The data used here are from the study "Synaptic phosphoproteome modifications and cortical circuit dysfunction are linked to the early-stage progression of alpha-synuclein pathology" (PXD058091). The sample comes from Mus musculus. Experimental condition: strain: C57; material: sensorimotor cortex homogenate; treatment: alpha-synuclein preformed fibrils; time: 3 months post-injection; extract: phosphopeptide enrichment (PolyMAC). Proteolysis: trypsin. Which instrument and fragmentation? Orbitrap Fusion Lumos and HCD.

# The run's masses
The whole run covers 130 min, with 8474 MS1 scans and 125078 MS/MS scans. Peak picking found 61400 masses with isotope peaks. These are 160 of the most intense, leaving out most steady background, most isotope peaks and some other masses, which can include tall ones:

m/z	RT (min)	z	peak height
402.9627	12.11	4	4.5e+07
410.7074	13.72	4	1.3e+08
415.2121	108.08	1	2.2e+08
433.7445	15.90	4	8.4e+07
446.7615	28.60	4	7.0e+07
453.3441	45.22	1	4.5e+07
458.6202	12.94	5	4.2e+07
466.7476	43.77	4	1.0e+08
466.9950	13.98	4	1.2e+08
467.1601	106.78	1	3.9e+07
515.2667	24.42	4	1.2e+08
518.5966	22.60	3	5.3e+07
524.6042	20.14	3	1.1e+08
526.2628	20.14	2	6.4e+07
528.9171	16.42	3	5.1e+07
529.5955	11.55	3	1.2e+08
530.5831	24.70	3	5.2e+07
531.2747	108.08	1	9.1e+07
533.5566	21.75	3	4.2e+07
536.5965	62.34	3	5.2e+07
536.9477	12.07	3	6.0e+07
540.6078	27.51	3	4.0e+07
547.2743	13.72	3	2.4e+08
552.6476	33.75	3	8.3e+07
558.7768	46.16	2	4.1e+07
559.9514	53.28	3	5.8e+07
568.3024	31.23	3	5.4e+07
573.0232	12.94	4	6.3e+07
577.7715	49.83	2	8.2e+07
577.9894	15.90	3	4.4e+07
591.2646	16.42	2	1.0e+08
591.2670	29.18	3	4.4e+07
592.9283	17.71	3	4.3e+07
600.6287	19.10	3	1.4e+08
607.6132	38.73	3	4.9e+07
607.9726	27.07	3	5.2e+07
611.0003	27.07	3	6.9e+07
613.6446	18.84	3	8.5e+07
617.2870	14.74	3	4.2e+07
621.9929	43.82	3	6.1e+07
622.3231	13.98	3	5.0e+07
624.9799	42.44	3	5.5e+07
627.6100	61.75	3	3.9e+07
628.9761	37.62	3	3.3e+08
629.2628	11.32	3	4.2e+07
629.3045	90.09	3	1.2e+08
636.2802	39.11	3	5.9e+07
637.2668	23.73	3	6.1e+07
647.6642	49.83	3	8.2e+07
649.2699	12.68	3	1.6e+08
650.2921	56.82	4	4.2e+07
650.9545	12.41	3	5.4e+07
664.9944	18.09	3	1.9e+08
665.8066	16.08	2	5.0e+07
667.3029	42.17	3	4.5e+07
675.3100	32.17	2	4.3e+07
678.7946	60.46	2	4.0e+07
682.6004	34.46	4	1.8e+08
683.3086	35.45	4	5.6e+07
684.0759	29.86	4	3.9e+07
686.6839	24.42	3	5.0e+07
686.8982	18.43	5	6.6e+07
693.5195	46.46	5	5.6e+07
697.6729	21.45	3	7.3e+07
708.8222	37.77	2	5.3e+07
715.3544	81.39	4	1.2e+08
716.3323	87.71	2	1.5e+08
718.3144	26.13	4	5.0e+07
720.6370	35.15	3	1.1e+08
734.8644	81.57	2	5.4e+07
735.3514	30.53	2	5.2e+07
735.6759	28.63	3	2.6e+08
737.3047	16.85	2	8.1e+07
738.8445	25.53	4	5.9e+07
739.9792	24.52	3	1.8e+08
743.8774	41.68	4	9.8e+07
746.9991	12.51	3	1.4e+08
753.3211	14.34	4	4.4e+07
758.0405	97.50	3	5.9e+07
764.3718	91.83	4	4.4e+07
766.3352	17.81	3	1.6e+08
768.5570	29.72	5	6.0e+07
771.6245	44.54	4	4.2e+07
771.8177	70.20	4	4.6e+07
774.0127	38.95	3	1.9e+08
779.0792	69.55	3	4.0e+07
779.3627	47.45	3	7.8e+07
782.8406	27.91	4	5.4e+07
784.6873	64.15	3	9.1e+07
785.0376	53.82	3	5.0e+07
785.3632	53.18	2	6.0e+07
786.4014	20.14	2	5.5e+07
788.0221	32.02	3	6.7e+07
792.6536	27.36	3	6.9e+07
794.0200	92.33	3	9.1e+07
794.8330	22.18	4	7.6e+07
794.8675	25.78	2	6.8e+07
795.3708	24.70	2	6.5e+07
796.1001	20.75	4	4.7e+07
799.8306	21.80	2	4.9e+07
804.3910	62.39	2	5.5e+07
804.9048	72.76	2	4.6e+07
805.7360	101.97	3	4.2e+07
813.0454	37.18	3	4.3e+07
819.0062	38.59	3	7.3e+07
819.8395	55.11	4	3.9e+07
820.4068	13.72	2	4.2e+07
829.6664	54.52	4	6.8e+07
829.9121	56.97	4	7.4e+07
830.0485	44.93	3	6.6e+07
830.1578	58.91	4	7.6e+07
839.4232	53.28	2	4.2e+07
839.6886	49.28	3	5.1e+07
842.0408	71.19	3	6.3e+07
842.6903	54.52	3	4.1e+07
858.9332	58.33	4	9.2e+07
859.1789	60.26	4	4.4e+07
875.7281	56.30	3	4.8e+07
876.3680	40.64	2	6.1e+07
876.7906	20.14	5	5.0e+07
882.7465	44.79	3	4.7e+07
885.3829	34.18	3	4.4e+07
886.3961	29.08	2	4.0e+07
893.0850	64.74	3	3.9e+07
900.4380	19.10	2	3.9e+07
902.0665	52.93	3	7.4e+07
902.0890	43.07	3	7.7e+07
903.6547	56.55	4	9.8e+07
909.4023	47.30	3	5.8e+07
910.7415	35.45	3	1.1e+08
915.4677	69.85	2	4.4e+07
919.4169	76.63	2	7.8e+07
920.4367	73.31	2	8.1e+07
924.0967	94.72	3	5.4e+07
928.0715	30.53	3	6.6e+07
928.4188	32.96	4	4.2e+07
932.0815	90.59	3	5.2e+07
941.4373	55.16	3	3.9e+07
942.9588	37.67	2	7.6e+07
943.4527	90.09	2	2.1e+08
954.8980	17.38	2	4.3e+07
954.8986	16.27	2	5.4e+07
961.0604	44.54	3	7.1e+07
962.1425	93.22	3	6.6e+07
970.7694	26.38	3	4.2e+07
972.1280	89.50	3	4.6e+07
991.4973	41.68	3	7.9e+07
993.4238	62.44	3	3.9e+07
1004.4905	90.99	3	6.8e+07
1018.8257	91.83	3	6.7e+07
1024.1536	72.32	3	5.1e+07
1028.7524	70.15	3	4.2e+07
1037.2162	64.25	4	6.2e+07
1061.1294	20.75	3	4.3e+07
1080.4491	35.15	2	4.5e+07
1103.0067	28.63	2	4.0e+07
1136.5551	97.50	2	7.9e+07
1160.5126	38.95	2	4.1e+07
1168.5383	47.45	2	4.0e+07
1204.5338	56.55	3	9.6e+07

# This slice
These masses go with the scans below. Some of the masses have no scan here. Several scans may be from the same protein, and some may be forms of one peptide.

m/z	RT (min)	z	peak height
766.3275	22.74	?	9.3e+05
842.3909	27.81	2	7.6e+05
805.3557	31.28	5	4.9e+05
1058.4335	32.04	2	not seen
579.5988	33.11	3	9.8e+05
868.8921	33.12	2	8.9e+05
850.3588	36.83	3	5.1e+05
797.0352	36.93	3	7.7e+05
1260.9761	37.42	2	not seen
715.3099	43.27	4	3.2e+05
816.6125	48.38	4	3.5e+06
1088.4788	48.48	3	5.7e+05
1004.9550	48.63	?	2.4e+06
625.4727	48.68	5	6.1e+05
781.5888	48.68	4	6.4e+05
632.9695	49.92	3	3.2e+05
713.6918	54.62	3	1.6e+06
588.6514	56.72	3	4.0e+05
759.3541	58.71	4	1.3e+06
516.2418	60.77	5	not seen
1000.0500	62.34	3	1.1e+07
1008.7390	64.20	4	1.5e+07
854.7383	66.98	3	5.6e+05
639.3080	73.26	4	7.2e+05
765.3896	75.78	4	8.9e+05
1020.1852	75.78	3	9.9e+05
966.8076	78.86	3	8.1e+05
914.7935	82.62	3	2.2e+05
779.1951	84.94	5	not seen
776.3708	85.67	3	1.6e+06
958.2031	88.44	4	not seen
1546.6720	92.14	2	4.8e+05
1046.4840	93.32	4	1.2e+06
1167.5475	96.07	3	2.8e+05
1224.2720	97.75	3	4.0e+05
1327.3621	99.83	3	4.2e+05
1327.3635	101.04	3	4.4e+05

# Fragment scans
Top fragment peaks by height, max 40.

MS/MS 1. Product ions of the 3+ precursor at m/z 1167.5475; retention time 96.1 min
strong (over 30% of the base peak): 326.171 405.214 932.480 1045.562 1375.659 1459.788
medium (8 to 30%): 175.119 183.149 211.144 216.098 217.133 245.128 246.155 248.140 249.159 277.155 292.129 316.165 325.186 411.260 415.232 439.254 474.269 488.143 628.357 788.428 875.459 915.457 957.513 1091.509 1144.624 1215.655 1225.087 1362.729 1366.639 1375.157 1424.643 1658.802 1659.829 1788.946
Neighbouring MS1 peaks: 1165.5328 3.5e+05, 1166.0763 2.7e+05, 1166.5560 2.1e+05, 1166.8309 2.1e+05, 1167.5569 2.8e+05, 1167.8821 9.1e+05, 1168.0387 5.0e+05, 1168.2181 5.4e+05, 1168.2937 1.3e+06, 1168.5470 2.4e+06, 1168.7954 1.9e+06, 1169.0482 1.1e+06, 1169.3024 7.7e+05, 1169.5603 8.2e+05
Ranked matches: {"SQPIDIPGFPVC(cam)HLNS(ph)PGTTTEDSELPGWLR": 0.55, "none of these": 0.45}
Protein: Mitogen-activated protein kinase kinase kinase 5 (Map3k5, O35099), if the peptide is right
What each peak is: 175.119 = y1, 628.357 = y5, 957.513 = y8, 1658.802 = y15, 216.098 = b2, 1375.157 = y25-H3PO4++, 1375.659 = y25-H3PO4++ M+1

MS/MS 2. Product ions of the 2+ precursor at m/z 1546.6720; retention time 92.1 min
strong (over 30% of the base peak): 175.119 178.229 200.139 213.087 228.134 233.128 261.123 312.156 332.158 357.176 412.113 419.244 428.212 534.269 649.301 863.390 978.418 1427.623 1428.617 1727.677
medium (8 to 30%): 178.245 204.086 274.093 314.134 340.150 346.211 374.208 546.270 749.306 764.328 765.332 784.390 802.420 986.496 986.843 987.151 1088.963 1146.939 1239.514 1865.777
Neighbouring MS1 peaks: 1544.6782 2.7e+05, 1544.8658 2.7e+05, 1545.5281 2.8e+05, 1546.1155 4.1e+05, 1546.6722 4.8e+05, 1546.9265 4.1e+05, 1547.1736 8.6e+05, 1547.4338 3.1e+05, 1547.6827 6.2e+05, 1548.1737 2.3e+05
Ranked matches: {"NLEAPYIPDVSS(ph)PSDTSNFDVDDDMLR": 0.45, "NLEAPYIPDVSSPS(ph)DTSNFDVDDDMLR": 0.25, "NLEAPYIPDVS(ph)SPSDTSNFDVDDDMLR": 0.15, "NLEAPYIPDVSSPSDTS(ph)NFDVDDDMLR": 0.05, "none of these": 0.10}
The fragments leave the site open.
Protein: Serine/threonine-protein kinase MRCK beta (Cdc42bpb, Q7TT50)
What each peak is under the best match: 175.119 = y1, 419.244 = y3, 534.269 = y4, 649.301 = y5, 764.328 = y6, 863.390 = y7, 978.418 = y8, 1427.623 = y12, 228.134 = b2, 357.176 = b3, 428.212 = b4, 340.150 = b3-NH3, 784.390 = b7-NH3, 200.139 = a2, 213.087 = PD internal, 233.128 = PY-CO internal, 261.123 = PY internal, 312.156 = PDV internal, 332.158 = APY internal, 374.208 = PYI internal, 1428.617 = y12 M+1

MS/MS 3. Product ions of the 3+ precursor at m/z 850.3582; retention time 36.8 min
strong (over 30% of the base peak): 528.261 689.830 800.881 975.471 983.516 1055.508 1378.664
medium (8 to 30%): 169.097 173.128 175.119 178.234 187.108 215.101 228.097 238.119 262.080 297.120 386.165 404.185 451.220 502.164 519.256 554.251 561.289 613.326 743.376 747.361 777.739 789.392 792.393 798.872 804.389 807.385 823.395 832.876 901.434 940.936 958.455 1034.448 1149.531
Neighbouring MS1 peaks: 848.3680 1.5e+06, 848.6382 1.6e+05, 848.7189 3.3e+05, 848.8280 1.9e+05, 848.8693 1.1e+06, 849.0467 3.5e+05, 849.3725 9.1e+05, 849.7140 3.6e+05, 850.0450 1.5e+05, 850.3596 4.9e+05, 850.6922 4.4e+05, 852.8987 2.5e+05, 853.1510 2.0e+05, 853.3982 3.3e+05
Ranked matches: {"S(ph)SGTAPAPAS(ph)PSPPEPGPGGEAESVR": 0.20, "SS(ph)GTAPAPAS(ph)PSPPEPGPGGEAESVR": 0.20, "SSGT(ph)APAPAS(ph)PSPPEPGPGGEAESVR": 0.20, "S(ph)SGTAPAPASPS(ph)PPEPGPGGEAESVR": 0.10, "none of these": 0.30}
The fragments leave the site open.
Protein: Spastin (Spast, Q9QYY8), if the peptide is right
What each peak is under the best match: 175.119 = y1, 747.361 = y7, 804.389 = y8, 901.434 = y9, 451.220 = y9++, 958.455 = y10, 1055.508 = y11, 528.261 = y11++, 1378.664 = y14, 689.830 = y14++, 519.256 = y11-H2O++, 386.165 = b5-H3PO4, 554.251 = b7-H3PO4, 169.097 = AP internal, 187.108 = SV internal

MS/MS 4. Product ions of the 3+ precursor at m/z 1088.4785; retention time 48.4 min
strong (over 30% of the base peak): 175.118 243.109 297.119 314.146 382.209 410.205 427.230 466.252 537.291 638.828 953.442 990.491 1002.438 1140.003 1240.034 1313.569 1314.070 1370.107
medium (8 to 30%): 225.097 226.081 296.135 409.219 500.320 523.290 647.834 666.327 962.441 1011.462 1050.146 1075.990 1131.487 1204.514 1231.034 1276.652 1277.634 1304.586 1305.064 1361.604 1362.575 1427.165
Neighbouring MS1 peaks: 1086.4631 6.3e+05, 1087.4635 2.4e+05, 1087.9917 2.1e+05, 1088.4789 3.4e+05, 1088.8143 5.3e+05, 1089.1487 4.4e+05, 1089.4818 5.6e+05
Ranked matches: {"QNALLFAEEEDGEAGAEDKRS(ph)QEEAPGHR": 0.90}
Protein: Neurosecretory protein VGF (Vgf, Q0VGU4)
What each peak is: 175.118 = y1, 466.252 = y4, 537.291 = y5, 666.327 = y6, 1002.438 = y18++, 1362.575 = y24++, 243.109 = b2, 314.146 = b3, 427.230 = b4, 1276.652 = y11-H3PO4, 638.828 = y11-H3PO4++, 953.442 = y18-H3PO4++, 1140.003 = y21-H3PO4++, 1204.514 = y22-H3PO4++, 1240.034 = y23-H3PO4++, 1313.569 = y24-H3PO4++, 1370.107 = y25-H3PO4++, 225.097 = b2-H2O, 226.081 = b2-NH3, 296.135 = b3-H2O, 297.119 = b3-NH3, 409.219 = b4-H2O, 410.205 = b4-NH3, 523.290 = b5-NH3, 1314.070 = y24-H3PO4++ M+1

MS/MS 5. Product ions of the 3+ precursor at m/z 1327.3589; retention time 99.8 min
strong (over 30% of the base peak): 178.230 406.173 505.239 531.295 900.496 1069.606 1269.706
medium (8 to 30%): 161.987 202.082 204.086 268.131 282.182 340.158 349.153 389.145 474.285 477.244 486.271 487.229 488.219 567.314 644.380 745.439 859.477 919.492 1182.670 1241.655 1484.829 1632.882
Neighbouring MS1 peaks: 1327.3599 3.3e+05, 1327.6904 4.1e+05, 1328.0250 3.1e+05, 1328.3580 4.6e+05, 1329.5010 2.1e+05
Ranked matches: {"NSFGVIPSTPLAIHT(ph)PLMPNQSIDVSLPLNTLGPVMK picked at isotope +1": 0.30, "NSFGVIPST(ph)PLAIHTPLMPNQSIDVSLPLNTLGPVMK picked at isotope +1": 0.25, "NSFGVIPSTPLAIHTPLMPNQS(ph)IDVSLPLNTLGPVMK picked at isotope +1": 0.20, "NSFGVIPS(ph)TPLAIHTPLMPNQSIDVSLPLNTLGPVMK picked at isotope +1": 0.10, "none of these": 0.15}
The fragments leave the site open.
Protein: AP-2 complex subunit beta (Ap2b1, Q9DBG3)
What each peak is under the best match: 531.295 = y5, 644.380 = y6, 745.439 = y7, 859.477 = y8, 1069.606 = y10, 1182.670 = y11, 1269.706 = y12, 202.082 = b2, 349.153 = b3, 406.173 = b4, 505.239 = b5, 389.145 = b4-NH3, 487.229 = b5-H2O, 488.219 = b5-NH3, 477.244 = a5, 282.182 = PLA internal, 340.158 = PNQ internal, 567.314 = PSTPLA internal

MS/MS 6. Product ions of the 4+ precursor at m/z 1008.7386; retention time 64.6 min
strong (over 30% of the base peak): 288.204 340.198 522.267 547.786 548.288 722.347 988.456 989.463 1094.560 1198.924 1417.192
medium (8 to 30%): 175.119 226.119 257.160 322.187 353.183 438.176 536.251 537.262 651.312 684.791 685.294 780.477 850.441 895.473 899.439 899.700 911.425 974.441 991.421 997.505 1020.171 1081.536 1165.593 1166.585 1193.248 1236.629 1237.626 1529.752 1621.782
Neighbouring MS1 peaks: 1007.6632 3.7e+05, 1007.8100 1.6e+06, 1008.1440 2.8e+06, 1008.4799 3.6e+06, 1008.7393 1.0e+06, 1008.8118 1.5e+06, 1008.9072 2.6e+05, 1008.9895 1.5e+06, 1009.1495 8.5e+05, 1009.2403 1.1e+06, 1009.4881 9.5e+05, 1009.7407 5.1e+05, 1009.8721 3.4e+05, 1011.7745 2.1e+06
Ranked matches: unassigned

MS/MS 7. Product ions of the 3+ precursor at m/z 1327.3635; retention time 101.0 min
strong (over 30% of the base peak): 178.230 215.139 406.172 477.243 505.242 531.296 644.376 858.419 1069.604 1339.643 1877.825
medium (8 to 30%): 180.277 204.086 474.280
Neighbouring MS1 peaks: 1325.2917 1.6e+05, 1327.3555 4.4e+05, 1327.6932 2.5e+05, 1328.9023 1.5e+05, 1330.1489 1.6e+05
Ranked matches: {"NSFGVIPSTPLAIHT(ph)PLMPNQSIDVSLPLNTLGPVMK picked at isotope +1": 0.20, "NSFGVIPST(ph)PLAIHTPLMPNQSIDVSLPLNTLGPVMK picked at isotope +1": 0.15, "NSFGVIPSTPLAIHTPLMPNQSIDVS(ph)LPLNTLGPVMK picked at isotope +1": 0.10, "NSFGVIPS(ph)TPLAIHTPLMPNQSIDVSLPLNTLGPVMK picked at isotope +1": 0.05, "none of these": 0.50}
The fragments leave the site open.
Protein: AP-2 complex subunit beta (Ap2b1, Q9DBG3), if the peptide is right
What each peak is under the best match: 474.280 = y4, 531.296 = y5, 644.376 = y6, 1069.604 = y10, 406.172 = b4, 505.242 = b5, 477.243 = a5, 215.139 = TL internal

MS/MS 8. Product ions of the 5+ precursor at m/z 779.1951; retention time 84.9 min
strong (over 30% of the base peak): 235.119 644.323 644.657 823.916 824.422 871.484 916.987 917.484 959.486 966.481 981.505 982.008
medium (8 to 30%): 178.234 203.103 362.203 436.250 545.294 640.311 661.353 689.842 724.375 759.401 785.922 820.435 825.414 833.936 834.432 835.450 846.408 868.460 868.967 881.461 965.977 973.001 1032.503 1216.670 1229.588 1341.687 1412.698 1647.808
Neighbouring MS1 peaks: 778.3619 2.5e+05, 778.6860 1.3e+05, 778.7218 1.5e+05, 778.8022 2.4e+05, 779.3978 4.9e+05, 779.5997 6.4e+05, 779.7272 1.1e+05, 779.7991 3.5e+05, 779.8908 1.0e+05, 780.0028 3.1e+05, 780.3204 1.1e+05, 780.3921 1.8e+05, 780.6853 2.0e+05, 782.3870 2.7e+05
Ranked matches: {"TTIPHALLTWRPTSGEAEPPSPSAVS(ph)EKPLDAISQK": 0.60, "TTIPHALLTWRPTSGEAEPPSPS(ph)AVSEKPLDAISQK": 0.20, "TTIPHALLTWRPTSGEAEPPS(ph)PSAVSEKPLDAISQK": 0.10}
The fragments leave the site open.
Protein: Brefeldin A-inhibited guanine nucleotide-exchange protein 1 (Arfgef1, G3X9K3)
What each peak is under the best match: 362.203 = y3, 661.353 = y6, 871.484 = y8, 436.250 = y8++, 825.414 = y15++, 965.977 = y18++, 644.323 = y18+++, 203.103 = b2, 881.461 = b16++, 916.987 = b17++, 981.505 = b18++, 724.375 = y13-H2O++, 868.460 = y17-H3PO4++, 973.001 = b18-NH3++, 644.657 = y18+++ M+1, 868.967 = y17-H3PO4++ M+1, 917.484 = b17++ M+1, 966.481 = y18++ M+1, 982.008 = b18++ M+1

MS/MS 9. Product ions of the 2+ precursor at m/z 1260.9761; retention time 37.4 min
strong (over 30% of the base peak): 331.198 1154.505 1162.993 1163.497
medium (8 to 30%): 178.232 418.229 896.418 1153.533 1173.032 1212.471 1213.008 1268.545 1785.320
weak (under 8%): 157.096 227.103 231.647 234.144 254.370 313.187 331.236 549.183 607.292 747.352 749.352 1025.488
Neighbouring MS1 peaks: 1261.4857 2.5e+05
Ranked matches: {"RTEGYAAFQEDS(ph)S(ph)GDEAESPSK": 0.90}
Protein: RalA-binding protein 1 (Ralbp1, Q62172)
What each peak is: 234.144 = y2, 331.198 = y3, 418.229 = y4, 747.352 = y7, 607.292 = b5, 749.352 = b7, 896.418 = b8, 1153.533 = b10, 1268.545 = b11, 313.187 = y3-H2O

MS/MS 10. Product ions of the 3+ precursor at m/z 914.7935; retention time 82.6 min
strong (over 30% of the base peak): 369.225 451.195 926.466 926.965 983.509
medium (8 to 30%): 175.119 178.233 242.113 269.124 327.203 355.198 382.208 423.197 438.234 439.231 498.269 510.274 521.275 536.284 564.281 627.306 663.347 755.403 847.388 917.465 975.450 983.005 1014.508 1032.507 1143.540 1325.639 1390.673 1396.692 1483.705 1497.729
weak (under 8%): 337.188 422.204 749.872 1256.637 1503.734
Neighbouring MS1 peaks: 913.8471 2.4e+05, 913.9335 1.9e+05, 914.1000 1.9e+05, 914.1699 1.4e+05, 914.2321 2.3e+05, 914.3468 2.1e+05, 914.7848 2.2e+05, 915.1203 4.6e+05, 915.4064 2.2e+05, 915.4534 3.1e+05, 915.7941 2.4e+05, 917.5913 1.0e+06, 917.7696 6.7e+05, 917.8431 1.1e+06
Ranked matches: {"AAGPGNLVLPGSLTAS(ph)LEC(cam)VKEEPPR": 0.95}
Protein: APC membrane recruitment protein 2 (Amer2, Q8CCJ4)
What each peak is: 175.119 = y1, 369.225 = y3, 498.269 = y4, 627.306 = y5, 755.403 = y6, 1014.508 = y8, 1143.540 = y9, 1256.637 = y10, 975.450 = y17++, 1325.639 = y11-H3PO4, 1396.692 = y12-H3PO4, 1497.729 = y13-H3PO4, 926.466 = y17-H3PO4++, 983.005 = y18-H3PO4++, 451.195 = b6-NH3, 564.281 = b7-NH3, 663.347 = b8-NH3, 242.113 = PGS internal, 269.124 = PGN internal, 327.203 = NLV internal, 355.198 = LPGS internal, 382.208 = PGNL internal, 926.965 = y17-H3PO4++ M+1, 983.509 = y18-H3PO4++ M+1

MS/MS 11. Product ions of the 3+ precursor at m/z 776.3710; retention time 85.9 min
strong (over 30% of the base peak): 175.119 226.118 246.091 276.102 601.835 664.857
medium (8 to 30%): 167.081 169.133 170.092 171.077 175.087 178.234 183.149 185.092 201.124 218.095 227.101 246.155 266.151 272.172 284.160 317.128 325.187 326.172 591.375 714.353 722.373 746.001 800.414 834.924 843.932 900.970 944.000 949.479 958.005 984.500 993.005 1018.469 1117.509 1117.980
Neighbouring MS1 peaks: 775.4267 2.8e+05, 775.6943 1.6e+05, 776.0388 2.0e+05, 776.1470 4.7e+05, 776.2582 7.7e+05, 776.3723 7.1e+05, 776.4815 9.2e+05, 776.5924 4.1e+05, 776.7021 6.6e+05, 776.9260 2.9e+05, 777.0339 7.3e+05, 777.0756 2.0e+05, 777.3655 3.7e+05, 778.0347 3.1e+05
Ranked matches: {"NMANLSGVNGS(ph)PQSALDFIRR": 0.85, "none of these": 0.15}
Protein: Glutamate receptor ionotropic, NMDA 2B (Grin2b, Q01097)
What each peak is: 175.119 = y1, 591.375 = y4, 601.835 = y10++, 246.091 = b2, 317.128 = b3, 664.857 = y12-H3PO4++, 218.095 = a2

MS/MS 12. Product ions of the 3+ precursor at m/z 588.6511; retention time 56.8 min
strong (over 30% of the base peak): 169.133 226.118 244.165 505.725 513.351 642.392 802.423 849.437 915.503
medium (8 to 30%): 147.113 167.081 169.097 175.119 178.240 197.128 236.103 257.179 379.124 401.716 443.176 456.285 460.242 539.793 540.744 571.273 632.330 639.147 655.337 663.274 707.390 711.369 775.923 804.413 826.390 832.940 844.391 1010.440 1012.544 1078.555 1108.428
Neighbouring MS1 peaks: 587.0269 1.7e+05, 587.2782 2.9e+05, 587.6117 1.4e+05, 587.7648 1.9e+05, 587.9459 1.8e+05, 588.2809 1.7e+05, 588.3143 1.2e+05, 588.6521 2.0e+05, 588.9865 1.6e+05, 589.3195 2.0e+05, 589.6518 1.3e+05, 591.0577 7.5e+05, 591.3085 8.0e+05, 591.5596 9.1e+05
Ranked matches: {"VDKITEYLC(cam)EPLRK": 0.99}
Protein: AP-2 complex subunit beta (Ap2b1, Q9DBG3) (or a close relative)
What each peak is: 147.113 = y1, 513.351 = y4, 257.179 = y4++, 642.392 = y5, 802.423 = y6, 401.716 = y6++, 915.503 = y7, 1078.555 = y8, 539.793 = y8++, 711.369 = y11++, 832.940 = y13++, 456.285 = b4, 849.437 = b7

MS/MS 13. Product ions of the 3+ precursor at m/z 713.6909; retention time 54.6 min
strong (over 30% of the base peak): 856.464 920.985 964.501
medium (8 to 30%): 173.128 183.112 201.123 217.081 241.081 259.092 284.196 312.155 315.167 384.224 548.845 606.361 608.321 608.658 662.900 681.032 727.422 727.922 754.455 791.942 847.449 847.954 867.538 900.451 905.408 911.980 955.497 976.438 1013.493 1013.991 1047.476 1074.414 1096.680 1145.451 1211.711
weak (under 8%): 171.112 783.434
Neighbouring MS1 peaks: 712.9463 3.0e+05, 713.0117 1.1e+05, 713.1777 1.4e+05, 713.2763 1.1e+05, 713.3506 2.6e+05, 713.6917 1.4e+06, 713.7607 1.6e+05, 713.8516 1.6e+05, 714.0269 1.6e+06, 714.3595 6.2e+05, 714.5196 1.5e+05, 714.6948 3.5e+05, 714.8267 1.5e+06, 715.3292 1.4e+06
Ranked matches: {"ISEEEELDTKLTRIPS(ph)AK": 0.90, "ISEEEELDTKLT(ph)RIPSAK": 0.05}
The fragments leave the site open.
Protein: Astrocytic phosphoprotein PEA-15 (Pea15, Q62048)
What each peak is under the best match: 1013.493 = y17++, 201.123 = b2, 384.224 = y4-H3PO4, 754.455 = y7-H3PO4, 867.538 = y8-H3PO4, 1096.680 = y10-H3PO4, 548.845 = y10-H3PO4++, 1211.711 = y11-H3PO4, 606.361 = y11-H3PO4++, 662.900 = y12-H3PO4++, 727.422 = y13-H3PO4++, 791.942 = y14-H3PO4++, 856.464 = y15-H3PO4++, 920.985 = y16-H3PO4++, 964.501 = y17-H3PO4++, 183.112 = b2-H2O, 312.155 = b3-H2O, 173.128 = a2, 681.032 = p-H3PO4+++, 217.081 = SE internal, 241.081 = EE-H2O internal, 259.092 = EE internal, 727.922 = y13-H3PO4++ M+1, 1013.991 = y17++ M+1

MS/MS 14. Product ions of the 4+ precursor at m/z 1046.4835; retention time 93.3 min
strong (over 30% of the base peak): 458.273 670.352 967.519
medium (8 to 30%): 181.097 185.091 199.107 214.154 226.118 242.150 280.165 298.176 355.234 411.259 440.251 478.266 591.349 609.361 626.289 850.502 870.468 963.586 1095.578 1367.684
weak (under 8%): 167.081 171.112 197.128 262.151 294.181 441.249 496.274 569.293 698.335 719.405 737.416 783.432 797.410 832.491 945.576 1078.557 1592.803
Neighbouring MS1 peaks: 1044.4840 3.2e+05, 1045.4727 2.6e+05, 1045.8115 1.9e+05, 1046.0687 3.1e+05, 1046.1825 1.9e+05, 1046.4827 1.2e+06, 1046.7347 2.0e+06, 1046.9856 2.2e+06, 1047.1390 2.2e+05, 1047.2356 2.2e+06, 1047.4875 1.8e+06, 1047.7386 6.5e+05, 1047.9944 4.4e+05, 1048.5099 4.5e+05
Ranked matches: {"QILPTPSLIPTIQEEEDS(ph)DEDC(cam)PQGSQQPSLPDPVSR": 0.60, "QILPTPSLIPT(ph)IQEEEDSDEDC(cam)PQGSQQPSLPDPVSR": 0.30}
The fragments leave the site open.
Protein: Protein FAM13C (Fam13c, Q9DBR2)
What each peak is under the best match: 262.151 = y2, 458.273 = y4, 670.352 = y6, 783.432 = y7, 870.468 = y8, 967.519 = y9, 1095.578 = y10, 1367.684 = y13, 1592.803 = y15, 242.150 = b2, 355.234 = b3, 737.416 = b7, 850.502 = b8, 963.586 = b9, 441.249 = y4-NH3, 1078.557 = y10-NH3, 719.405 = b7-H2O, 832.491 = b8-H2O, 945.576 = b9-H2O, 214.154 = a2, 167.081 = PS-H2O internal, 171.112 = PT-CO internal, 181.097 = PT-H2O internal, 185.091 = PS internal, 197.128 = PV internal, 199.107 = PT internal, 226.118 = PQ internal, 280.165 = PSL-H2O internal, 298.176 = PSL internal, 411.259 = PSLI internal, 440.251 = PTIQ internal, 496.274 = PTPSL internal, 569.293 = PTIQE internal, 609.361 = PTPSLI internal, 626.289 = PQGSQQ internal, 698.335 = PTIQEE internal

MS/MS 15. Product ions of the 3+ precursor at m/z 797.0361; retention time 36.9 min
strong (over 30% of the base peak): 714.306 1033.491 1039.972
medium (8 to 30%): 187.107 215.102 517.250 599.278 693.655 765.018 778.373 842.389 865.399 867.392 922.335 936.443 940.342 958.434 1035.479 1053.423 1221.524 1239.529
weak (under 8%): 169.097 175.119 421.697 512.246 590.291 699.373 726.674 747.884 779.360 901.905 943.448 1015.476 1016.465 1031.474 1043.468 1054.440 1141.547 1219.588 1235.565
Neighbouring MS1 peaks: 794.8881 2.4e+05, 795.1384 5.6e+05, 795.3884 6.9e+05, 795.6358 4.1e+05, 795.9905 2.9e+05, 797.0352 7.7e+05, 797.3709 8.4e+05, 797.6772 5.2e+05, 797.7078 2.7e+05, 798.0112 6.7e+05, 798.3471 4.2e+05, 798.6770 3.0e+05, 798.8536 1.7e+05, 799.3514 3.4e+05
Ranked matches: {"ETRTSS(ph)ESIVSVPASSTSGSPSR": 0.25, "ETRTS(ph)SESIVSVPASSTSGSPSR": 0.25, "ETRT(ph)SSESIVSVPASSTSGSPSR": 0.15, "ET(ph)RTSSESIVSVPASSTSGSPSR": 0.15, "none of these": 0.20}
The fragments leave the site open.
Protein: Actin-binding LIM protein 2 (Ablim2, Q8BL65)
What each peak is under the best match: 175.119 = y1, 590.291 = y6, 778.373 = y8, 865.399 = y9, 936.443 = y10, 1033.491 = y11, 517.250 = y11++, 1219.588 = y13, 1015.476 = y11-H2O, 1016.465 = y11-NH3, 940.342 = b8-H2O, 1053.423 = b9-H2O, 1239.529 = b11-H2O

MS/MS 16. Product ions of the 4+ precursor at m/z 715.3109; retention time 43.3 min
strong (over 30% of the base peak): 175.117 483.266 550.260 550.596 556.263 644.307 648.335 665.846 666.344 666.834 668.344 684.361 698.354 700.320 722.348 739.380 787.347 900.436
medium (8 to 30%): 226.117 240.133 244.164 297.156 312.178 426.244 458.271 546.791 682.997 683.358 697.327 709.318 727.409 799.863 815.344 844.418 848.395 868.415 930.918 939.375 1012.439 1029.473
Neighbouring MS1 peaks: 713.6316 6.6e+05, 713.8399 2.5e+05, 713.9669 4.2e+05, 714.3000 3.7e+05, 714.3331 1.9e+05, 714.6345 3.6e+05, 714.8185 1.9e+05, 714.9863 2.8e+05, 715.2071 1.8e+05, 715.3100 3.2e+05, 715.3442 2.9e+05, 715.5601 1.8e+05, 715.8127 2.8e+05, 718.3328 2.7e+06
Ranked matches: {"SGTSEKKEVSPDSS(ph)EAEELSDC(cam)LHR picked at isotope +1": 0.25, "SGTSEKKEVS(ph)PDSSEAEELSDC(cam)LHR picked at isotope +1": 0.20, "SGTSEKKEVSPDS(ph)SEAEELSDC(cam)LHR picked at isotope +1": 0.20, "S(ph)GTSEKKEVSPDSSEAEELSDC(cam)LHR picked at isotope +1": 0.10, "none of these": 0.25}
The fragments leave the site open.
Protein: Chloride channel CLIC-like protein 1 (Clcc1, Q99LI2), if the peptide is right
What each peak is under the best match: 175.117 = y1, 312.178 = y2, 700.320 = y5, 787.347 = y6, 900.436 = y7, 1029.473 = y8, 240.133 = b7+++, 1012.439 = y8-NH3, 815.344 = y14-H3PO4++

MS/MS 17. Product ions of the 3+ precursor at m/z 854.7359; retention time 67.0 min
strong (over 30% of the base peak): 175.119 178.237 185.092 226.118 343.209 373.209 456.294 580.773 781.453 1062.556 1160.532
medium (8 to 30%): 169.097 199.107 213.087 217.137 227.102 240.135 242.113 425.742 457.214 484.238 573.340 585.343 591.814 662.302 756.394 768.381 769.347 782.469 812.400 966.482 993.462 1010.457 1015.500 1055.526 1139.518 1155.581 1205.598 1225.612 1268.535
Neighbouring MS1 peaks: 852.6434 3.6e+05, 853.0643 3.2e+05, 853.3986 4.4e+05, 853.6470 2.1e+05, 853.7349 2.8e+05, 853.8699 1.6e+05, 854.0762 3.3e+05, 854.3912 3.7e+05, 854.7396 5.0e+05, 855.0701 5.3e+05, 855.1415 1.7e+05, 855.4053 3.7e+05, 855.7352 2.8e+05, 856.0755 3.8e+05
Ranked matches: {"(ac)-AAGPQSSGAAVSAAAYPDS(ph)PVELPAR": 0.90}
Protein: Transmembrane protein 42 (Tmem42, Q9CR22)
What each peak is: 175.119 = y1, 343.209 = y3, 456.294 = y4, 585.343 = y5, 781.453 = y7, 1160.532 = y10, 580.773 = y10++, 662.302 = y11++, 185.092 = b2, 242.113 = b3, 769.347 = b9, 425.742 = y8-H3PO4++, 1062.556 = y10-H3PO4, 1225.612 = y11-H3PO4, 169.097 = PA internal, 213.087 = PD internal, 226.118 = PQ internal

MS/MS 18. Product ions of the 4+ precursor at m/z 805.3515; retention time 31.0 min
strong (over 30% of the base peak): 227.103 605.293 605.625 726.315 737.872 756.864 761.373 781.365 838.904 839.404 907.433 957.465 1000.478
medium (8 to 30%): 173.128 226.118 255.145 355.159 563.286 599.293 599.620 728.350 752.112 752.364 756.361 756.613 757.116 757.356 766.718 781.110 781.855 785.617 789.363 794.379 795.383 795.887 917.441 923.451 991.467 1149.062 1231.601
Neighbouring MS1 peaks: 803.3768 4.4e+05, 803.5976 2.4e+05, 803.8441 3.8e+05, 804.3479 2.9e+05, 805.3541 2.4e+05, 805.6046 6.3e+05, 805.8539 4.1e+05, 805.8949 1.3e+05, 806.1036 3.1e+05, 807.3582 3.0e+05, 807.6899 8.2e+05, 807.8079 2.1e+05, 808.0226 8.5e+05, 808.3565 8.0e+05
Ranked matches: {"GS(ph)ESGRST(ph)PSLSVHSDSRPPSSTYQQAPR": 0.25, "GSES(ph)GRST(ph)PSLSVHSDSRPPSSTYQQAPR": 0.25, "GSESGRS(ph)T(ph)PSLSVHSDSRPPSSTYQQAPR": 0.10, "GS(ph)ES(ph)GRSTPSLSVHSDSRPPSSTYQQAPR": 0.10, "none of these": 0.30}
The fragments leave the site open.
Protein: Actin-binding LIM protein 2 (Ablim2, Q8BL65), if the peptide is right
What each peak is under the best match: 1231.601 = y11, 737.872 = y13++, 795.383 = y14++, 838.904 = y15++, 907.433 = y16++, 605.293 = y16+++, 1000.478 = y18++, 1149.062 = y21++, 255.145 = y2-NH3, 991.467 = y18-H2O++, 605.625 = y16+++ M+1, 795.887 = y14++ M+1, 839.404 = y15++ M+1

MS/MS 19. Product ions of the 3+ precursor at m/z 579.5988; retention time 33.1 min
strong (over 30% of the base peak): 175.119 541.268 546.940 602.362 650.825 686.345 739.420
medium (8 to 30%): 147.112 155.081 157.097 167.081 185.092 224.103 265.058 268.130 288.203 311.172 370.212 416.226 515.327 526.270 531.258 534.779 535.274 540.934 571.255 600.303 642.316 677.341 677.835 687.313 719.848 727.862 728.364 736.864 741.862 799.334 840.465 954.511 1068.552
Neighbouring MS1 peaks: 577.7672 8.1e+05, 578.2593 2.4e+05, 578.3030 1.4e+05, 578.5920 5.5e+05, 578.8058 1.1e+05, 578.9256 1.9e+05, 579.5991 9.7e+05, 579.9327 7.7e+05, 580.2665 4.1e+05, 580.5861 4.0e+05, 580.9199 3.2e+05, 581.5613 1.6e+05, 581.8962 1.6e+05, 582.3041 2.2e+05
Ranked matches: {"S(ph)PTATMNNTHSNILR": 0.95}
Protein: Glutamate receptor ionotropic, NMDA 2B (Grin2b, Q01097)
What each peak is: 175.119 = y1, 288.203 = y2, 515.327 = y4, 602.362 = y5, 739.420 = y6, 370.212 = y6++, 840.465 = y7, 954.511 = y8, 1068.552 = y9, 534.779 = y9++, 600.303 = y10++, 650.825 = y11++, 686.345 = y12++, 736.864 = y13++, 265.058 = b2, 526.270 = y9-NH3++, 642.316 = y11-NH3++, 677.341 = y12-H2O++, 677.835 = y12-NH3++, 727.862 = y13-H2O++, 167.081 = b2-H3PO4, 268.130 = b3-H3PO4, 571.255 = b6-H3PO4, 799.334 = b8-H3PO4, 546.940 = p-H3PO4+++, 728.364 = y13-H2O++ M+1

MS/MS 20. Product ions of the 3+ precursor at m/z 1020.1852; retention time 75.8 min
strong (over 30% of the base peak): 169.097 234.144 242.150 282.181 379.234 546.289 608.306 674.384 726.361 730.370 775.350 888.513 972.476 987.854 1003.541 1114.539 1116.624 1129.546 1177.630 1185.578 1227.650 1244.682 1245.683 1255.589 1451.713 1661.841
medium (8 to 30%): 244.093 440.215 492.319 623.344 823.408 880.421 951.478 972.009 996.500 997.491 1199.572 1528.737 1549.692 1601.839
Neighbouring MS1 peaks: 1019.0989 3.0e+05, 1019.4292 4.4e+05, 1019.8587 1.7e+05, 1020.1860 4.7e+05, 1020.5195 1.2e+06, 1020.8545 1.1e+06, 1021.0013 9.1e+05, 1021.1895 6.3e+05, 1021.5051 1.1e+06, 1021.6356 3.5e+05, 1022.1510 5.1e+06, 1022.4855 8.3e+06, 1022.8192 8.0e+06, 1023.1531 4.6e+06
Ranked matches: {"LQES(ph)PAPEKGEVLGDALQLDTLKQEAAK": 0.90}
Protein: Nuclear mitotic apparatus protein 1 (Numa1, E9Q7G0)
What each peak is: 546.289 = y5, 674.384 = y6, 888.513 = y8, 1003.541 = y9, 1116.624 = y10, 1244.682 = y11, 242.150 = b2, 1227.650 = y11-NH3, 440.215 = b4-H3PO4, 608.306 = b6-H3PO4, 244.093 = GDA internal, 1245.683 = y11 M+1

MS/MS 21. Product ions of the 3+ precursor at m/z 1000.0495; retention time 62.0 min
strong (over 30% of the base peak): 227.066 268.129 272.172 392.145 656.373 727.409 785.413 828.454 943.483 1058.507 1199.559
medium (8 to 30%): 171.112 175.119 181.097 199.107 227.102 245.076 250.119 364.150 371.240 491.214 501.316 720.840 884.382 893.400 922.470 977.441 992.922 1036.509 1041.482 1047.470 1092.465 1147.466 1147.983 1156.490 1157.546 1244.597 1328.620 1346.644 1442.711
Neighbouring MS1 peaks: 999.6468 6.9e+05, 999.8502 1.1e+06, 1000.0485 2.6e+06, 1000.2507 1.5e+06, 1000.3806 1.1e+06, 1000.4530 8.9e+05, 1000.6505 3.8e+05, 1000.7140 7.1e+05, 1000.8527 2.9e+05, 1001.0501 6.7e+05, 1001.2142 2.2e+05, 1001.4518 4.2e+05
Ranked matches: {"(ac)-SDFVES(ph)EAEES(ph)EEEYNHEGEVVPR": 0.99}
Protein: Transcription elongation factor SPT6 (Supt6h, Q62383)
What each peak is: 175.119 = y1, 272.172 = y2, 371.240 = y3, 656.373 = y6, 785.413 = y7, 922.470 = y8, 1036.509 = y9, 1328.620 = y11, 245.076 = b2, 392.145 = b3, 491.214 = b4, 992.922 = y17-H3PO4++, 227.066 = b2-H2O, 364.150 = a3

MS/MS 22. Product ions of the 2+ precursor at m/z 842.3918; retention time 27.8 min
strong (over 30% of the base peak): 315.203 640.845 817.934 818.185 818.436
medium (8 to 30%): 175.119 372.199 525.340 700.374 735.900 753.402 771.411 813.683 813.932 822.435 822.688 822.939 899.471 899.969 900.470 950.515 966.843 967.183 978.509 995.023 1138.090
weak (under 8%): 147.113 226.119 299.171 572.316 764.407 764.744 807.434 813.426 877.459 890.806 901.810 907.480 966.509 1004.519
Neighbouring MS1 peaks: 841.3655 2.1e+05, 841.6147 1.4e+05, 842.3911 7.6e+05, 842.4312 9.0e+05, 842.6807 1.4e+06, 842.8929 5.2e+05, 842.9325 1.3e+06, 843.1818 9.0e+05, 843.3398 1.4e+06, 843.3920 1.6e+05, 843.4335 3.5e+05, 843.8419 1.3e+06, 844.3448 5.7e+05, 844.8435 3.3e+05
Ranked matches: {"ALNAET(ph)PKSS(ph)PLPAK": 0.70, "ALNAET(ph)PKS(ph)SPLPAK": 0.20}
The fragments leave the site open.
Protein: 7SK snRNA methylphosphate capping enzyme (Mepce, Q8K3A9)
What each peak is under the best match: 147.113 = y1, 315.203 = y3, 525.340 = y5, 1004.519 = y9, 299.171 = b3, 807.434 = b8-H3PO4

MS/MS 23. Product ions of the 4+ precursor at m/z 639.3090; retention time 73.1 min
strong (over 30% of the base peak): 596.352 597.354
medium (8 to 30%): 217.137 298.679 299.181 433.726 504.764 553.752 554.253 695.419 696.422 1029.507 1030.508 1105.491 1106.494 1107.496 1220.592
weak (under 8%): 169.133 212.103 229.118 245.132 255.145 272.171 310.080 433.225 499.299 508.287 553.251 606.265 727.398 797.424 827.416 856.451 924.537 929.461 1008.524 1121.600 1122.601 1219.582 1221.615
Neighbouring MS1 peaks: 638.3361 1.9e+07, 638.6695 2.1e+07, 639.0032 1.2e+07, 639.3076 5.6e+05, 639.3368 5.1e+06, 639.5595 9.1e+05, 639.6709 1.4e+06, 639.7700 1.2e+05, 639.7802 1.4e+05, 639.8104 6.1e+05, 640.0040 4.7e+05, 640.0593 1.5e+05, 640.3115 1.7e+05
Ranked matches: {"RQHSY(ph)DTFVDLQKEEAALAPR": 0.50, "none of these": 0.50}
Protein: Glutamate receptor ionotropic, NMDA 2B (Grin2b, Q01097), if the peptide is right
What each peak is: 272.171 = y2, 727.398 = y7, 856.451 = y8, 1106.494 = b18++, 255.145 = y2-NH3

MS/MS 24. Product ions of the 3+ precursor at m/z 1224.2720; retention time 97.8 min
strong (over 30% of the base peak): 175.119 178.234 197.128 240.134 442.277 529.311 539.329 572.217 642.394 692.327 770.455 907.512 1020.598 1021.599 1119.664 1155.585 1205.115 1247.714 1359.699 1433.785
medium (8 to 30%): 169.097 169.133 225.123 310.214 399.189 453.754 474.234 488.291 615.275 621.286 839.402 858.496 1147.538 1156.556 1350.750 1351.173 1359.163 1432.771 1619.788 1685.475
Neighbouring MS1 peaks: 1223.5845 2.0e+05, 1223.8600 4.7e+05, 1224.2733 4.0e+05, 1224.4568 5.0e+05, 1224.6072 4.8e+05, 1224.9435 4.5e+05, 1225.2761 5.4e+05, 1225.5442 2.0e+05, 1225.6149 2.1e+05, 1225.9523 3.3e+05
Ranked matches: {"QLS(ph)PTEAFPVLVGDMDNSGSLNAQVIHQLSPGLR": 0.65, "QLSPT(ph)EAFPVLVGDMDNSGSLNAQVIHQLSPGLR": 0.10, "QLSPTEAFPVLVGDMDNSGS(ph)LNAQVIHQLSPGLR": 0.10, "QLSPTEAFPVLVGDMDNS(ph)GSLNAQVIHQLSPGLR": 0.05}
The fragments leave the site open.
Protein: Mitochondrial import receptor subunit TOM40 homolog (Tomm40, Q9QYA2)
What each peak is under the best match: 175.119 = y1, 442.277 = y4, 529.311 = y5, 642.394 = y6, 770.455 = y7, 907.512 = y8, 1020.598 = y9, 1119.664 = y10, 1247.714 = y11, 225.123 = b2-NH3, 310.214 = PVL internal, 399.189 = PTEA internal, 1021.599 = y9 M+1

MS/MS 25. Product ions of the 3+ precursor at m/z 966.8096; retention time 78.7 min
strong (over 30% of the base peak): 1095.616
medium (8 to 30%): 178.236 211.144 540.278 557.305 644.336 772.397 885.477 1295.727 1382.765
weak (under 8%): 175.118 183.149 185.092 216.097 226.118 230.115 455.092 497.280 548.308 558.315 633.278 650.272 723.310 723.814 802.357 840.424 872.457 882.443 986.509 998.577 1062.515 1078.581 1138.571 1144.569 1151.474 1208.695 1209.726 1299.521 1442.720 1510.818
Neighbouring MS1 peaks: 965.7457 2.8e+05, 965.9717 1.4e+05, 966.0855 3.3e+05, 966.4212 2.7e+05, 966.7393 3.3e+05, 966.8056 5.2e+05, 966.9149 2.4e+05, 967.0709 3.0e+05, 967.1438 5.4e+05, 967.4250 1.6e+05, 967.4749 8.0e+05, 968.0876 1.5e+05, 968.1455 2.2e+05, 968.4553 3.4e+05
Ranked matches: {"NSQPHS(ph)PTSSLTAGASSLPLLQSPPSTR": 0.60, "NS(ph)QPHSPTSSLTAGASSLPLLQSPPSTR": 0.15, "NSQPHSPTSS(ph)LTAGASSLPLLQSPPSTR": 0.05, "NSQPHSPTS(ph)SLTAGASSLPLLQSPPSTR": 0.05, "none of these": 0.15}
The fragments leave the site open.
Protein: Angiomotin (Amot, Q8VHG2)
What each peak is under the best match: 175.118 = y1, 557.305 = y5, 644.336 = y6, 772.397 = y7, 885.477 = y8, 998.577 = y9, 1095.616 = y10, 548.308 = y10++, 1208.695 = y11, 1295.727 = y12, 1382.765 = y13, 1510.818 = y15, 723.310 = b14++, 540.278 = y5-NH3, 1078.581 = y10-NH3, 633.278 = b6-H3PO4, 1299.521 = b12-H2O, 650.272 = b12-H2O++, 183.149 = LP-CO internal, 185.092 = SP internal, 211.144 = LP internal, 216.097 = SQ internal, 226.118 = QP internal, 230.115 = TAG internal, 723.814 = b14++ M+1

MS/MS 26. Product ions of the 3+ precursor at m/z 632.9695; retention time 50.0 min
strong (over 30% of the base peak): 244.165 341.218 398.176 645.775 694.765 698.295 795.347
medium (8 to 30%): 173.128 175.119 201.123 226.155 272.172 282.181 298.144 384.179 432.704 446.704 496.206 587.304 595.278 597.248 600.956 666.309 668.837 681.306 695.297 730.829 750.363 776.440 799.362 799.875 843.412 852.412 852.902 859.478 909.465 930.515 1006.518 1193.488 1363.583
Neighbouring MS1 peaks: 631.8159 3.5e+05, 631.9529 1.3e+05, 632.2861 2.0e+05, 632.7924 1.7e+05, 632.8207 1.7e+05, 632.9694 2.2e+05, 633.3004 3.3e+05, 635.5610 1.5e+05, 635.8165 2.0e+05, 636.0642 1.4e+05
Ranked matches: {"ISVYYNEAT(ph)GGKYVPR": 0.99}
Protein: Tubulin beta-5 chain (Tubb5, P99024)
What each peak is: 175.119 = y1, 272.172 = y2, 776.440 = y7, 799.362 = y13++, 201.123 = b2, 1363.583 = b12, 859.478 = y8-H3PO4, 930.515 = y9-H3PO4, 587.304 = y11-H3PO4++, 668.837 = y12-H3PO4++, 750.363 = y13-H3PO4++, 843.412 = y15-H3PO4++, 282.181 = b3-H2O, 173.128 = a2

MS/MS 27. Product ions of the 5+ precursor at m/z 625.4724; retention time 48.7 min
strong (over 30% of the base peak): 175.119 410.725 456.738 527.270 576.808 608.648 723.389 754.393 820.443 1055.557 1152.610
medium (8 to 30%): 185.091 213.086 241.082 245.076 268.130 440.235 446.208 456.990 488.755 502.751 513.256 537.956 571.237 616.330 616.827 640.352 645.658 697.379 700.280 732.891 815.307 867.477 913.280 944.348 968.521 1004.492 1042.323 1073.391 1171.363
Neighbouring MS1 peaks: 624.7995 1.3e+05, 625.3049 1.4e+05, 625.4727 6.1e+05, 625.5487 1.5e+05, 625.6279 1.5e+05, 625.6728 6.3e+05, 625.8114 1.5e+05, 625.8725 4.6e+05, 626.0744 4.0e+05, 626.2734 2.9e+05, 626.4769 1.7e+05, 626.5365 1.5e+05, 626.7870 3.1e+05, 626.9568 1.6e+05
Ranked matches: {"KDES(ph)EEDEEEPDFAVHSHLPPLHSNR": 0.99}
Protein: Protein FAM163B (Fam163b, Q8BUM6)
What each peak is: 175.119 = y1, 513.256 = y4, 723.389 = y6, 820.443 = y7, 410.725 = y7++, 697.379 = y12++, 732.891 = y13++, 537.956 = y14+++, 608.648 = y16+++, 913.280 = b7, 1042.323 = b8, 1171.363 = b9, 571.237 = b5-H3PO4, 700.280 = b6-H3PO4, 815.307 = b7-H3PO4, 944.348 = b8-H3PO4, 1073.391 = b9-H3PO4, 185.091 = PD-CO internal, 213.086 = PD internal, 245.076 = DE internal

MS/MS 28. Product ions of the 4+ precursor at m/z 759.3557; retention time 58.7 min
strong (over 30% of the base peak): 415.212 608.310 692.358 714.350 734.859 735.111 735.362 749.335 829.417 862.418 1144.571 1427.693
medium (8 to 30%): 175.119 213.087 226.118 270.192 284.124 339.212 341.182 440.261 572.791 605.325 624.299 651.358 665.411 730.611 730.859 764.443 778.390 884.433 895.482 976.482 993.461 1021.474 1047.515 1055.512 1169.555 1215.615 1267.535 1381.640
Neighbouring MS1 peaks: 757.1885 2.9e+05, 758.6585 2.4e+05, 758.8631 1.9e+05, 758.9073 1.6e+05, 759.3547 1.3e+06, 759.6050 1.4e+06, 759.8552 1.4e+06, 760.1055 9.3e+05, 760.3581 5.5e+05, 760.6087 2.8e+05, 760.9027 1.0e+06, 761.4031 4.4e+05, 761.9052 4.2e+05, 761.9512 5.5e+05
Ranked matches: {"RLS(ph)TPNLMC(cam)NPDKPDAPAFHSSTLER": 0.60, "RLST(ph)PNLMC(cam)NPDKPDAPAFHSSTLER": 0.40}
The fragments leave the site open.
Protein: Angiomotin (Amot, Q8VHG2)
What each peak is under the best match: 175.119 = y1, 605.325 = y5, 692.358 = y6, 829.417 = y7, 415.212 = y7++, 976.482 = y8, 1047.515 = y9, 1144.571 = y10, 572.791 = y10++, 1215.615 = y11, 608.310 = y11++, 1427.693 = y13, 714.350 = y13++, 778.390 = y14++, 884.433 = y16++, 1021.474 = y18++, 270.192 = b2, 749.335 = b6, 862.418 = b7, 993.461 = b8, 1267.535 = b10, 339.212 = b3-H3PO4, 440.261 = b4-H3PO4, 651.358 = b6-H3PO4, 764.443 = b7-H3PO4, 895.482 = b8-H3PO4, 1055.512 = b9-H3PO4, 1169.555 = b10-H3PO4, 1381.640 = b12-H3PO4, 734.859 = p-H3PO4++++, 213.087 = PD internal, 284.124 = PDA internal, 341.182 = PDK internal, 624.299 = PDKPDA internal, 735.111 = p-H3PO4++++ M+1, 735.362 = p-H3PO4++++ M+2

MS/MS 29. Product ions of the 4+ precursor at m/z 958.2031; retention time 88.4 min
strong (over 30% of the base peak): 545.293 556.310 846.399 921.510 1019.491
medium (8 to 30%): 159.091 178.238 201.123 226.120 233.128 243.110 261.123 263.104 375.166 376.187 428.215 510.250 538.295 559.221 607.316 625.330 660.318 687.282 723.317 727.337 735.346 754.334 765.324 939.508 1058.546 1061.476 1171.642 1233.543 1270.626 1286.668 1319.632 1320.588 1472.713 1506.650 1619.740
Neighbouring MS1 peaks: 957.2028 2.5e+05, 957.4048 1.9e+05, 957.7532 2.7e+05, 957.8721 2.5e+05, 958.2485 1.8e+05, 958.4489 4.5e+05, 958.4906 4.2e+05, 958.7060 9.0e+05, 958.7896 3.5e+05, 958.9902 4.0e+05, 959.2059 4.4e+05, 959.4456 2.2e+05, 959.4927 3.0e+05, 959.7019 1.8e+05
Ranked matches: {"GGSPYNQFDIIPGDTLGGHTGPAGDSWLPAKS(ph)PPTNK": 0.60, "none of these": 0.40}
Protein: Trinucleotide repeat-containing gene 6B protein (Tnrc6b, Q8BKI2), if the peptide is right
What each peak is: 556.310 = y5, 723.317 = y6, 1019.491 = y9, 510.250 = y9++, 1319.632 = y26++, 538.295 = y5-H2O, 625.330 = y6-H3PO4, 921.510 = y9-H3PO4, 1270.626 = y26-H3PO4++, 559.221 = b6-NH3, 687.282 = b7-NH3, 1061.476 = b10-H2O, 226.120 = GPA internal, 233.128 = PY-CO internal, 243.110 = NQ internal, 261.123 = PY internal, 263.104 = FD internal, 375.166 = PYN internal, 376.187 = FDI internal, 765.324 = PYNQFD internal, 159.091 = immonium W

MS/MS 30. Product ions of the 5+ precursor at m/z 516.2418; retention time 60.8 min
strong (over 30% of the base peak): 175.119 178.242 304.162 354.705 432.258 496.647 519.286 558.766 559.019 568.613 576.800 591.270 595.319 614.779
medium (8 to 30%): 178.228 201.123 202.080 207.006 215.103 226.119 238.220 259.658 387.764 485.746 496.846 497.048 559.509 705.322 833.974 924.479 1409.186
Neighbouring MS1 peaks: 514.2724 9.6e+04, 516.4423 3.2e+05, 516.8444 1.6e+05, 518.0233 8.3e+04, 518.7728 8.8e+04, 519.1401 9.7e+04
Ranked matches: {"TKENS(ph)PHWEHVDLTDIYKER": 0.55, "T(ph)KENSPHWEHVDLTDIYKER": 0.45}
The fragments leave the site open.
Protein: Glutamate receptor ionotropic, NMDA 2B (Grin2b, Q01097)
What each peak is under the best match: 175.119 = y1, 304.162 = y2, 432.258 = y3, 595.319 = y4, 354.705 = y5++, 924.479 = y7, 519.286 = y8++, 576.800 = y9++, 568.613 = y13+++, 614.779 = b10-H3PO4++, 496.647 = p-H3PO4^5, 215.103 = VD internal, 496.846 = p-H3PO4^5 M+1, 497.048 = p-H3PO4^5 M+2

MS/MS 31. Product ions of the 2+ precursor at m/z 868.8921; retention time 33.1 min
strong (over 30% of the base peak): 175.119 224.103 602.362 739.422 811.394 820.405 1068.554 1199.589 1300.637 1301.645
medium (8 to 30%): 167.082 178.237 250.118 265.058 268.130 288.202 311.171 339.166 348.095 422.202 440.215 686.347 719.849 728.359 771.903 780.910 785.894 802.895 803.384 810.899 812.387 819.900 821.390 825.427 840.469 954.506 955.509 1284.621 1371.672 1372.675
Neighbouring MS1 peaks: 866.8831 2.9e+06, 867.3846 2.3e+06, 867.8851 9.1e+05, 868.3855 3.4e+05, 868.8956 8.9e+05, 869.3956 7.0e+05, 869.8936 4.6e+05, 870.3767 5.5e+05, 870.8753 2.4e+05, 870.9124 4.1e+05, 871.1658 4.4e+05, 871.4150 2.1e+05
The same neutral mass as scan 19, at another charge and at about the same time. Recurring here: that scan's y1, y2, y5, y6, y7, y8, y9 and y12++.
Ranked matches: {"S(ph)PTATMNNTHSNILR": 0.99}
Protein: Glutamate receptor ionotropic, NMDA 2B (Grin2b, Q01097)
What each peak is: 175.119 = y1, 288.202 = y2, 602.362 = y5, 739.422 = y6, 840.469 = y7, 954.506 = y8, 1068.554 = y9, 1199.589 = y10, 1300.637 = y11, 1371.672 = y12, 686.347 = y12++, 265.058 = b2, 728.359 = y13-NH3++, 167.082 = b2-H3PO4, 268.130 = b3-H3PO4, 348.095 = b3-H2O, 339.166 = b4-H3PO4, 440.215 = b5-H3PO4, 819.900 = p-H3PO4++, 955.509 = y8 M+1, 1301.645 = y11 M+1, 1372.675 = y12 M+1

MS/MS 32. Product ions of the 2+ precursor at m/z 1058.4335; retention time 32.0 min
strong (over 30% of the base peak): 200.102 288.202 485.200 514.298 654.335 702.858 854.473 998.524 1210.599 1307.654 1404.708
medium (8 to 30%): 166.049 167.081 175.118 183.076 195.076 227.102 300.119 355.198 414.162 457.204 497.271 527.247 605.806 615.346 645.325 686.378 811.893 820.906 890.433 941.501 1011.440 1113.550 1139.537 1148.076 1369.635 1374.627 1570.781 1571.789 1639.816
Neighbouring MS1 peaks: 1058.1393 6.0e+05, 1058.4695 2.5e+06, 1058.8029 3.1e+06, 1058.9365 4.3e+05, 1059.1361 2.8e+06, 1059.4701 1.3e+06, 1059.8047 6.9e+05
Ranked matches: no confident match

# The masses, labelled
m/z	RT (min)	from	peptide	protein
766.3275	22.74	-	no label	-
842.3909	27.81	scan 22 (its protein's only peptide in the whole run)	ALNAET(ph)PKSS(ph)PLPAK (site uncertain)	Mepce (rests on one peptide)
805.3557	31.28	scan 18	GS(ph)ESGRST(ph)PSLSVHSDSRPPSSTYQQAPR (only a guess)	Ablim2, if the peptide is right
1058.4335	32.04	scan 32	no label	-
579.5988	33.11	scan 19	S(ph)PTATMNNTHSNILR	Grin2b
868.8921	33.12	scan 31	S(ph)PTATMNNTHSNILR	Grin2b
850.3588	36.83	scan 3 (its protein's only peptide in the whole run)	S(ph)SGTAPAPAS(ph)PSPPEPGPGGEAESVR (only a guess)	Spast, if the peptide is right (rests on one peptide)
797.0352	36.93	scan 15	ETRTSS(ph)ESIVSVPASSTSGSPSR (site uncertain)	Ablim2
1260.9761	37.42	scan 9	RTEGYAAFQEDS(ph)S(ph)GDEAESPSK	Ralbp1
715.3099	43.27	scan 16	SGTSEKKEVSPDSS(ph)EAEELSDC(cam)LHR picked at isotope +1 (only a guess)	Clcc1, if the peptide is right
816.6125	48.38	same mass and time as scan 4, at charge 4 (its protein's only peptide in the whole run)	QNALLFAEEEDGEAGAEDKRS(ph)QEEAPGHR	Vgf (rests on one peptide)
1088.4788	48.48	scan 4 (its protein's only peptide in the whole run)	QNALLFAEEEDGEAGAEDKRS(ph)QEEAPGHR	Vgf (rests on one peptide)
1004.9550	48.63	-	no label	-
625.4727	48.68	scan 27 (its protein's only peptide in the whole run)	KDES(ph)EEDEEEPDFAVHSHLPPLHSNR	Fam163b (rests on one peptide)
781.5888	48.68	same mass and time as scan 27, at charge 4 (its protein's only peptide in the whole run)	KDES(ph)EEDEEEPDFAVHSHLPPLHSNR	Fam163b (rests on one peptide)
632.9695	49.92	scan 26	ISVYYNEAT(ph)GGKYVPR	Tubb5
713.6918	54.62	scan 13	ISEEEELDTKLTRIPS(ph)AK (site uncertain)	Pea15
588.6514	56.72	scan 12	VDKITEYLC(cam)EPLRK	Ap2b1 (or a close relative)
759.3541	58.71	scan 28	RLS(ph)TPNLMC(cam)NPDKPDAPAFHSSTLER (site uncertain)	Amot
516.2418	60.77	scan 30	TKENS(ph)PHWEHVDLTDIYKER (site uncertain)	Grin2b
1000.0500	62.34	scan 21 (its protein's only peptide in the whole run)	(ac)-SDFVES(ph)EAEES(ph)EEEYNHEGEVVPR	Supt6h (rests on one peptide)
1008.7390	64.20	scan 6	no label	-
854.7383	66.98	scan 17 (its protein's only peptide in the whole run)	(ac)-AAGPQSSGAAVSAAAYPDS(ph)PVELPAR	Tmem42 (rests on one peptide)
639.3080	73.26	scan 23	RQHSY(ph)DTFVDLQKEEAALAPR (uncertain)	Grin2b, if the peptide is right
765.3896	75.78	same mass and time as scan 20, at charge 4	LQES(ph)PAPEKGEVLGDALQLDTLKQEAAK	Numa1
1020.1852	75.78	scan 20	LQES(ph)PAPEKGEVLGDALQLDTLKQEAAK	Numa1
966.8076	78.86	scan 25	NSQPHS(ph)PTSSLTAGASSLPLLQSPPSTR (site uncertain)	Amot
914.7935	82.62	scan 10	AAGPGNLVLPGSLTAS(ph)LEC(cam)VKEEPPR	Amer2
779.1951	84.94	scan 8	TTIPHALLTWRPTSGEAEPPSPSAVS(ph)EKPLDAISQK (site uncertain)	Arfgef1
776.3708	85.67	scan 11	NMANLSGVNGS(ph)PQSALDFIRR	Grin2b
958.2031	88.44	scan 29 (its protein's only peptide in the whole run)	GGSPYNQFDIIPGDTLGGHTGPAGDSWLPAKS(ph)PPTNK (uncertain)	Tnrc6b, if the peptide is right (rests on one peptide)
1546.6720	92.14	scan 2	NLEAPYIPDVSS(ph)PSDTSNFDVDDDMLR (site uncertain)	Cdc42bpb
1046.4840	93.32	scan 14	QILPTPSLIPTIQEEEDS(ph)DEDC(cam)PQGSQQPSLPDPVSR (site uncertain)	Fam13c
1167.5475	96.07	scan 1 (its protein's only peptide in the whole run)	SQPIDIPGFPVC(cam)HLNS(ph)PGTTTEDSELPGWLR (uncertain)	Map3k5, if the peptide is right (rests on one peptide)
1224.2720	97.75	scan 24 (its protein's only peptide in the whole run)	QLS(ph)PTEAFPVLVGDMDNSGSLNAQVIHQLSPGLR (site uncertain)	Tomm40 (rests on one peptide)
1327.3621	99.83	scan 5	NSFGVIPSTPLAIHT(ph)PLMPNQSIDVSLPLNTLGPVMK picked at isotope +1 (site uncertain)	Ap2b1
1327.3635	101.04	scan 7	NSFGVIPSTPLAIHT(ph)PLMPNQSIDVSLPLNTLGPVMK picked at isotope +1 (only a guess)	Ap2b1, if the peptide is right

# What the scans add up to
- Scans 5 and 12: 2 peptides of AP-2 complex subunit beta (Ap2b1, Q9DBG3). These scans cover residues 115-128 and 760-796 of its 937 residues. 1 of the peptides could also come from a close relative. Scan 7 may belong here too.
- Scans 11, 19, 30 and 31: 3 peptides of Glutamate receptor ionotropic, NMDA 2B (Grin2b, Q01097). These scans cover residues 886-900, 907-927 and 1139-1158 of its 1482 residues. Scan 23 may belong here too.
- Scans 25 and 28: 2 peptides of Angiomotin (Amot, Q8VHG2). These scans cover residues 306-333 and 1081-1106 of its 1126 residues.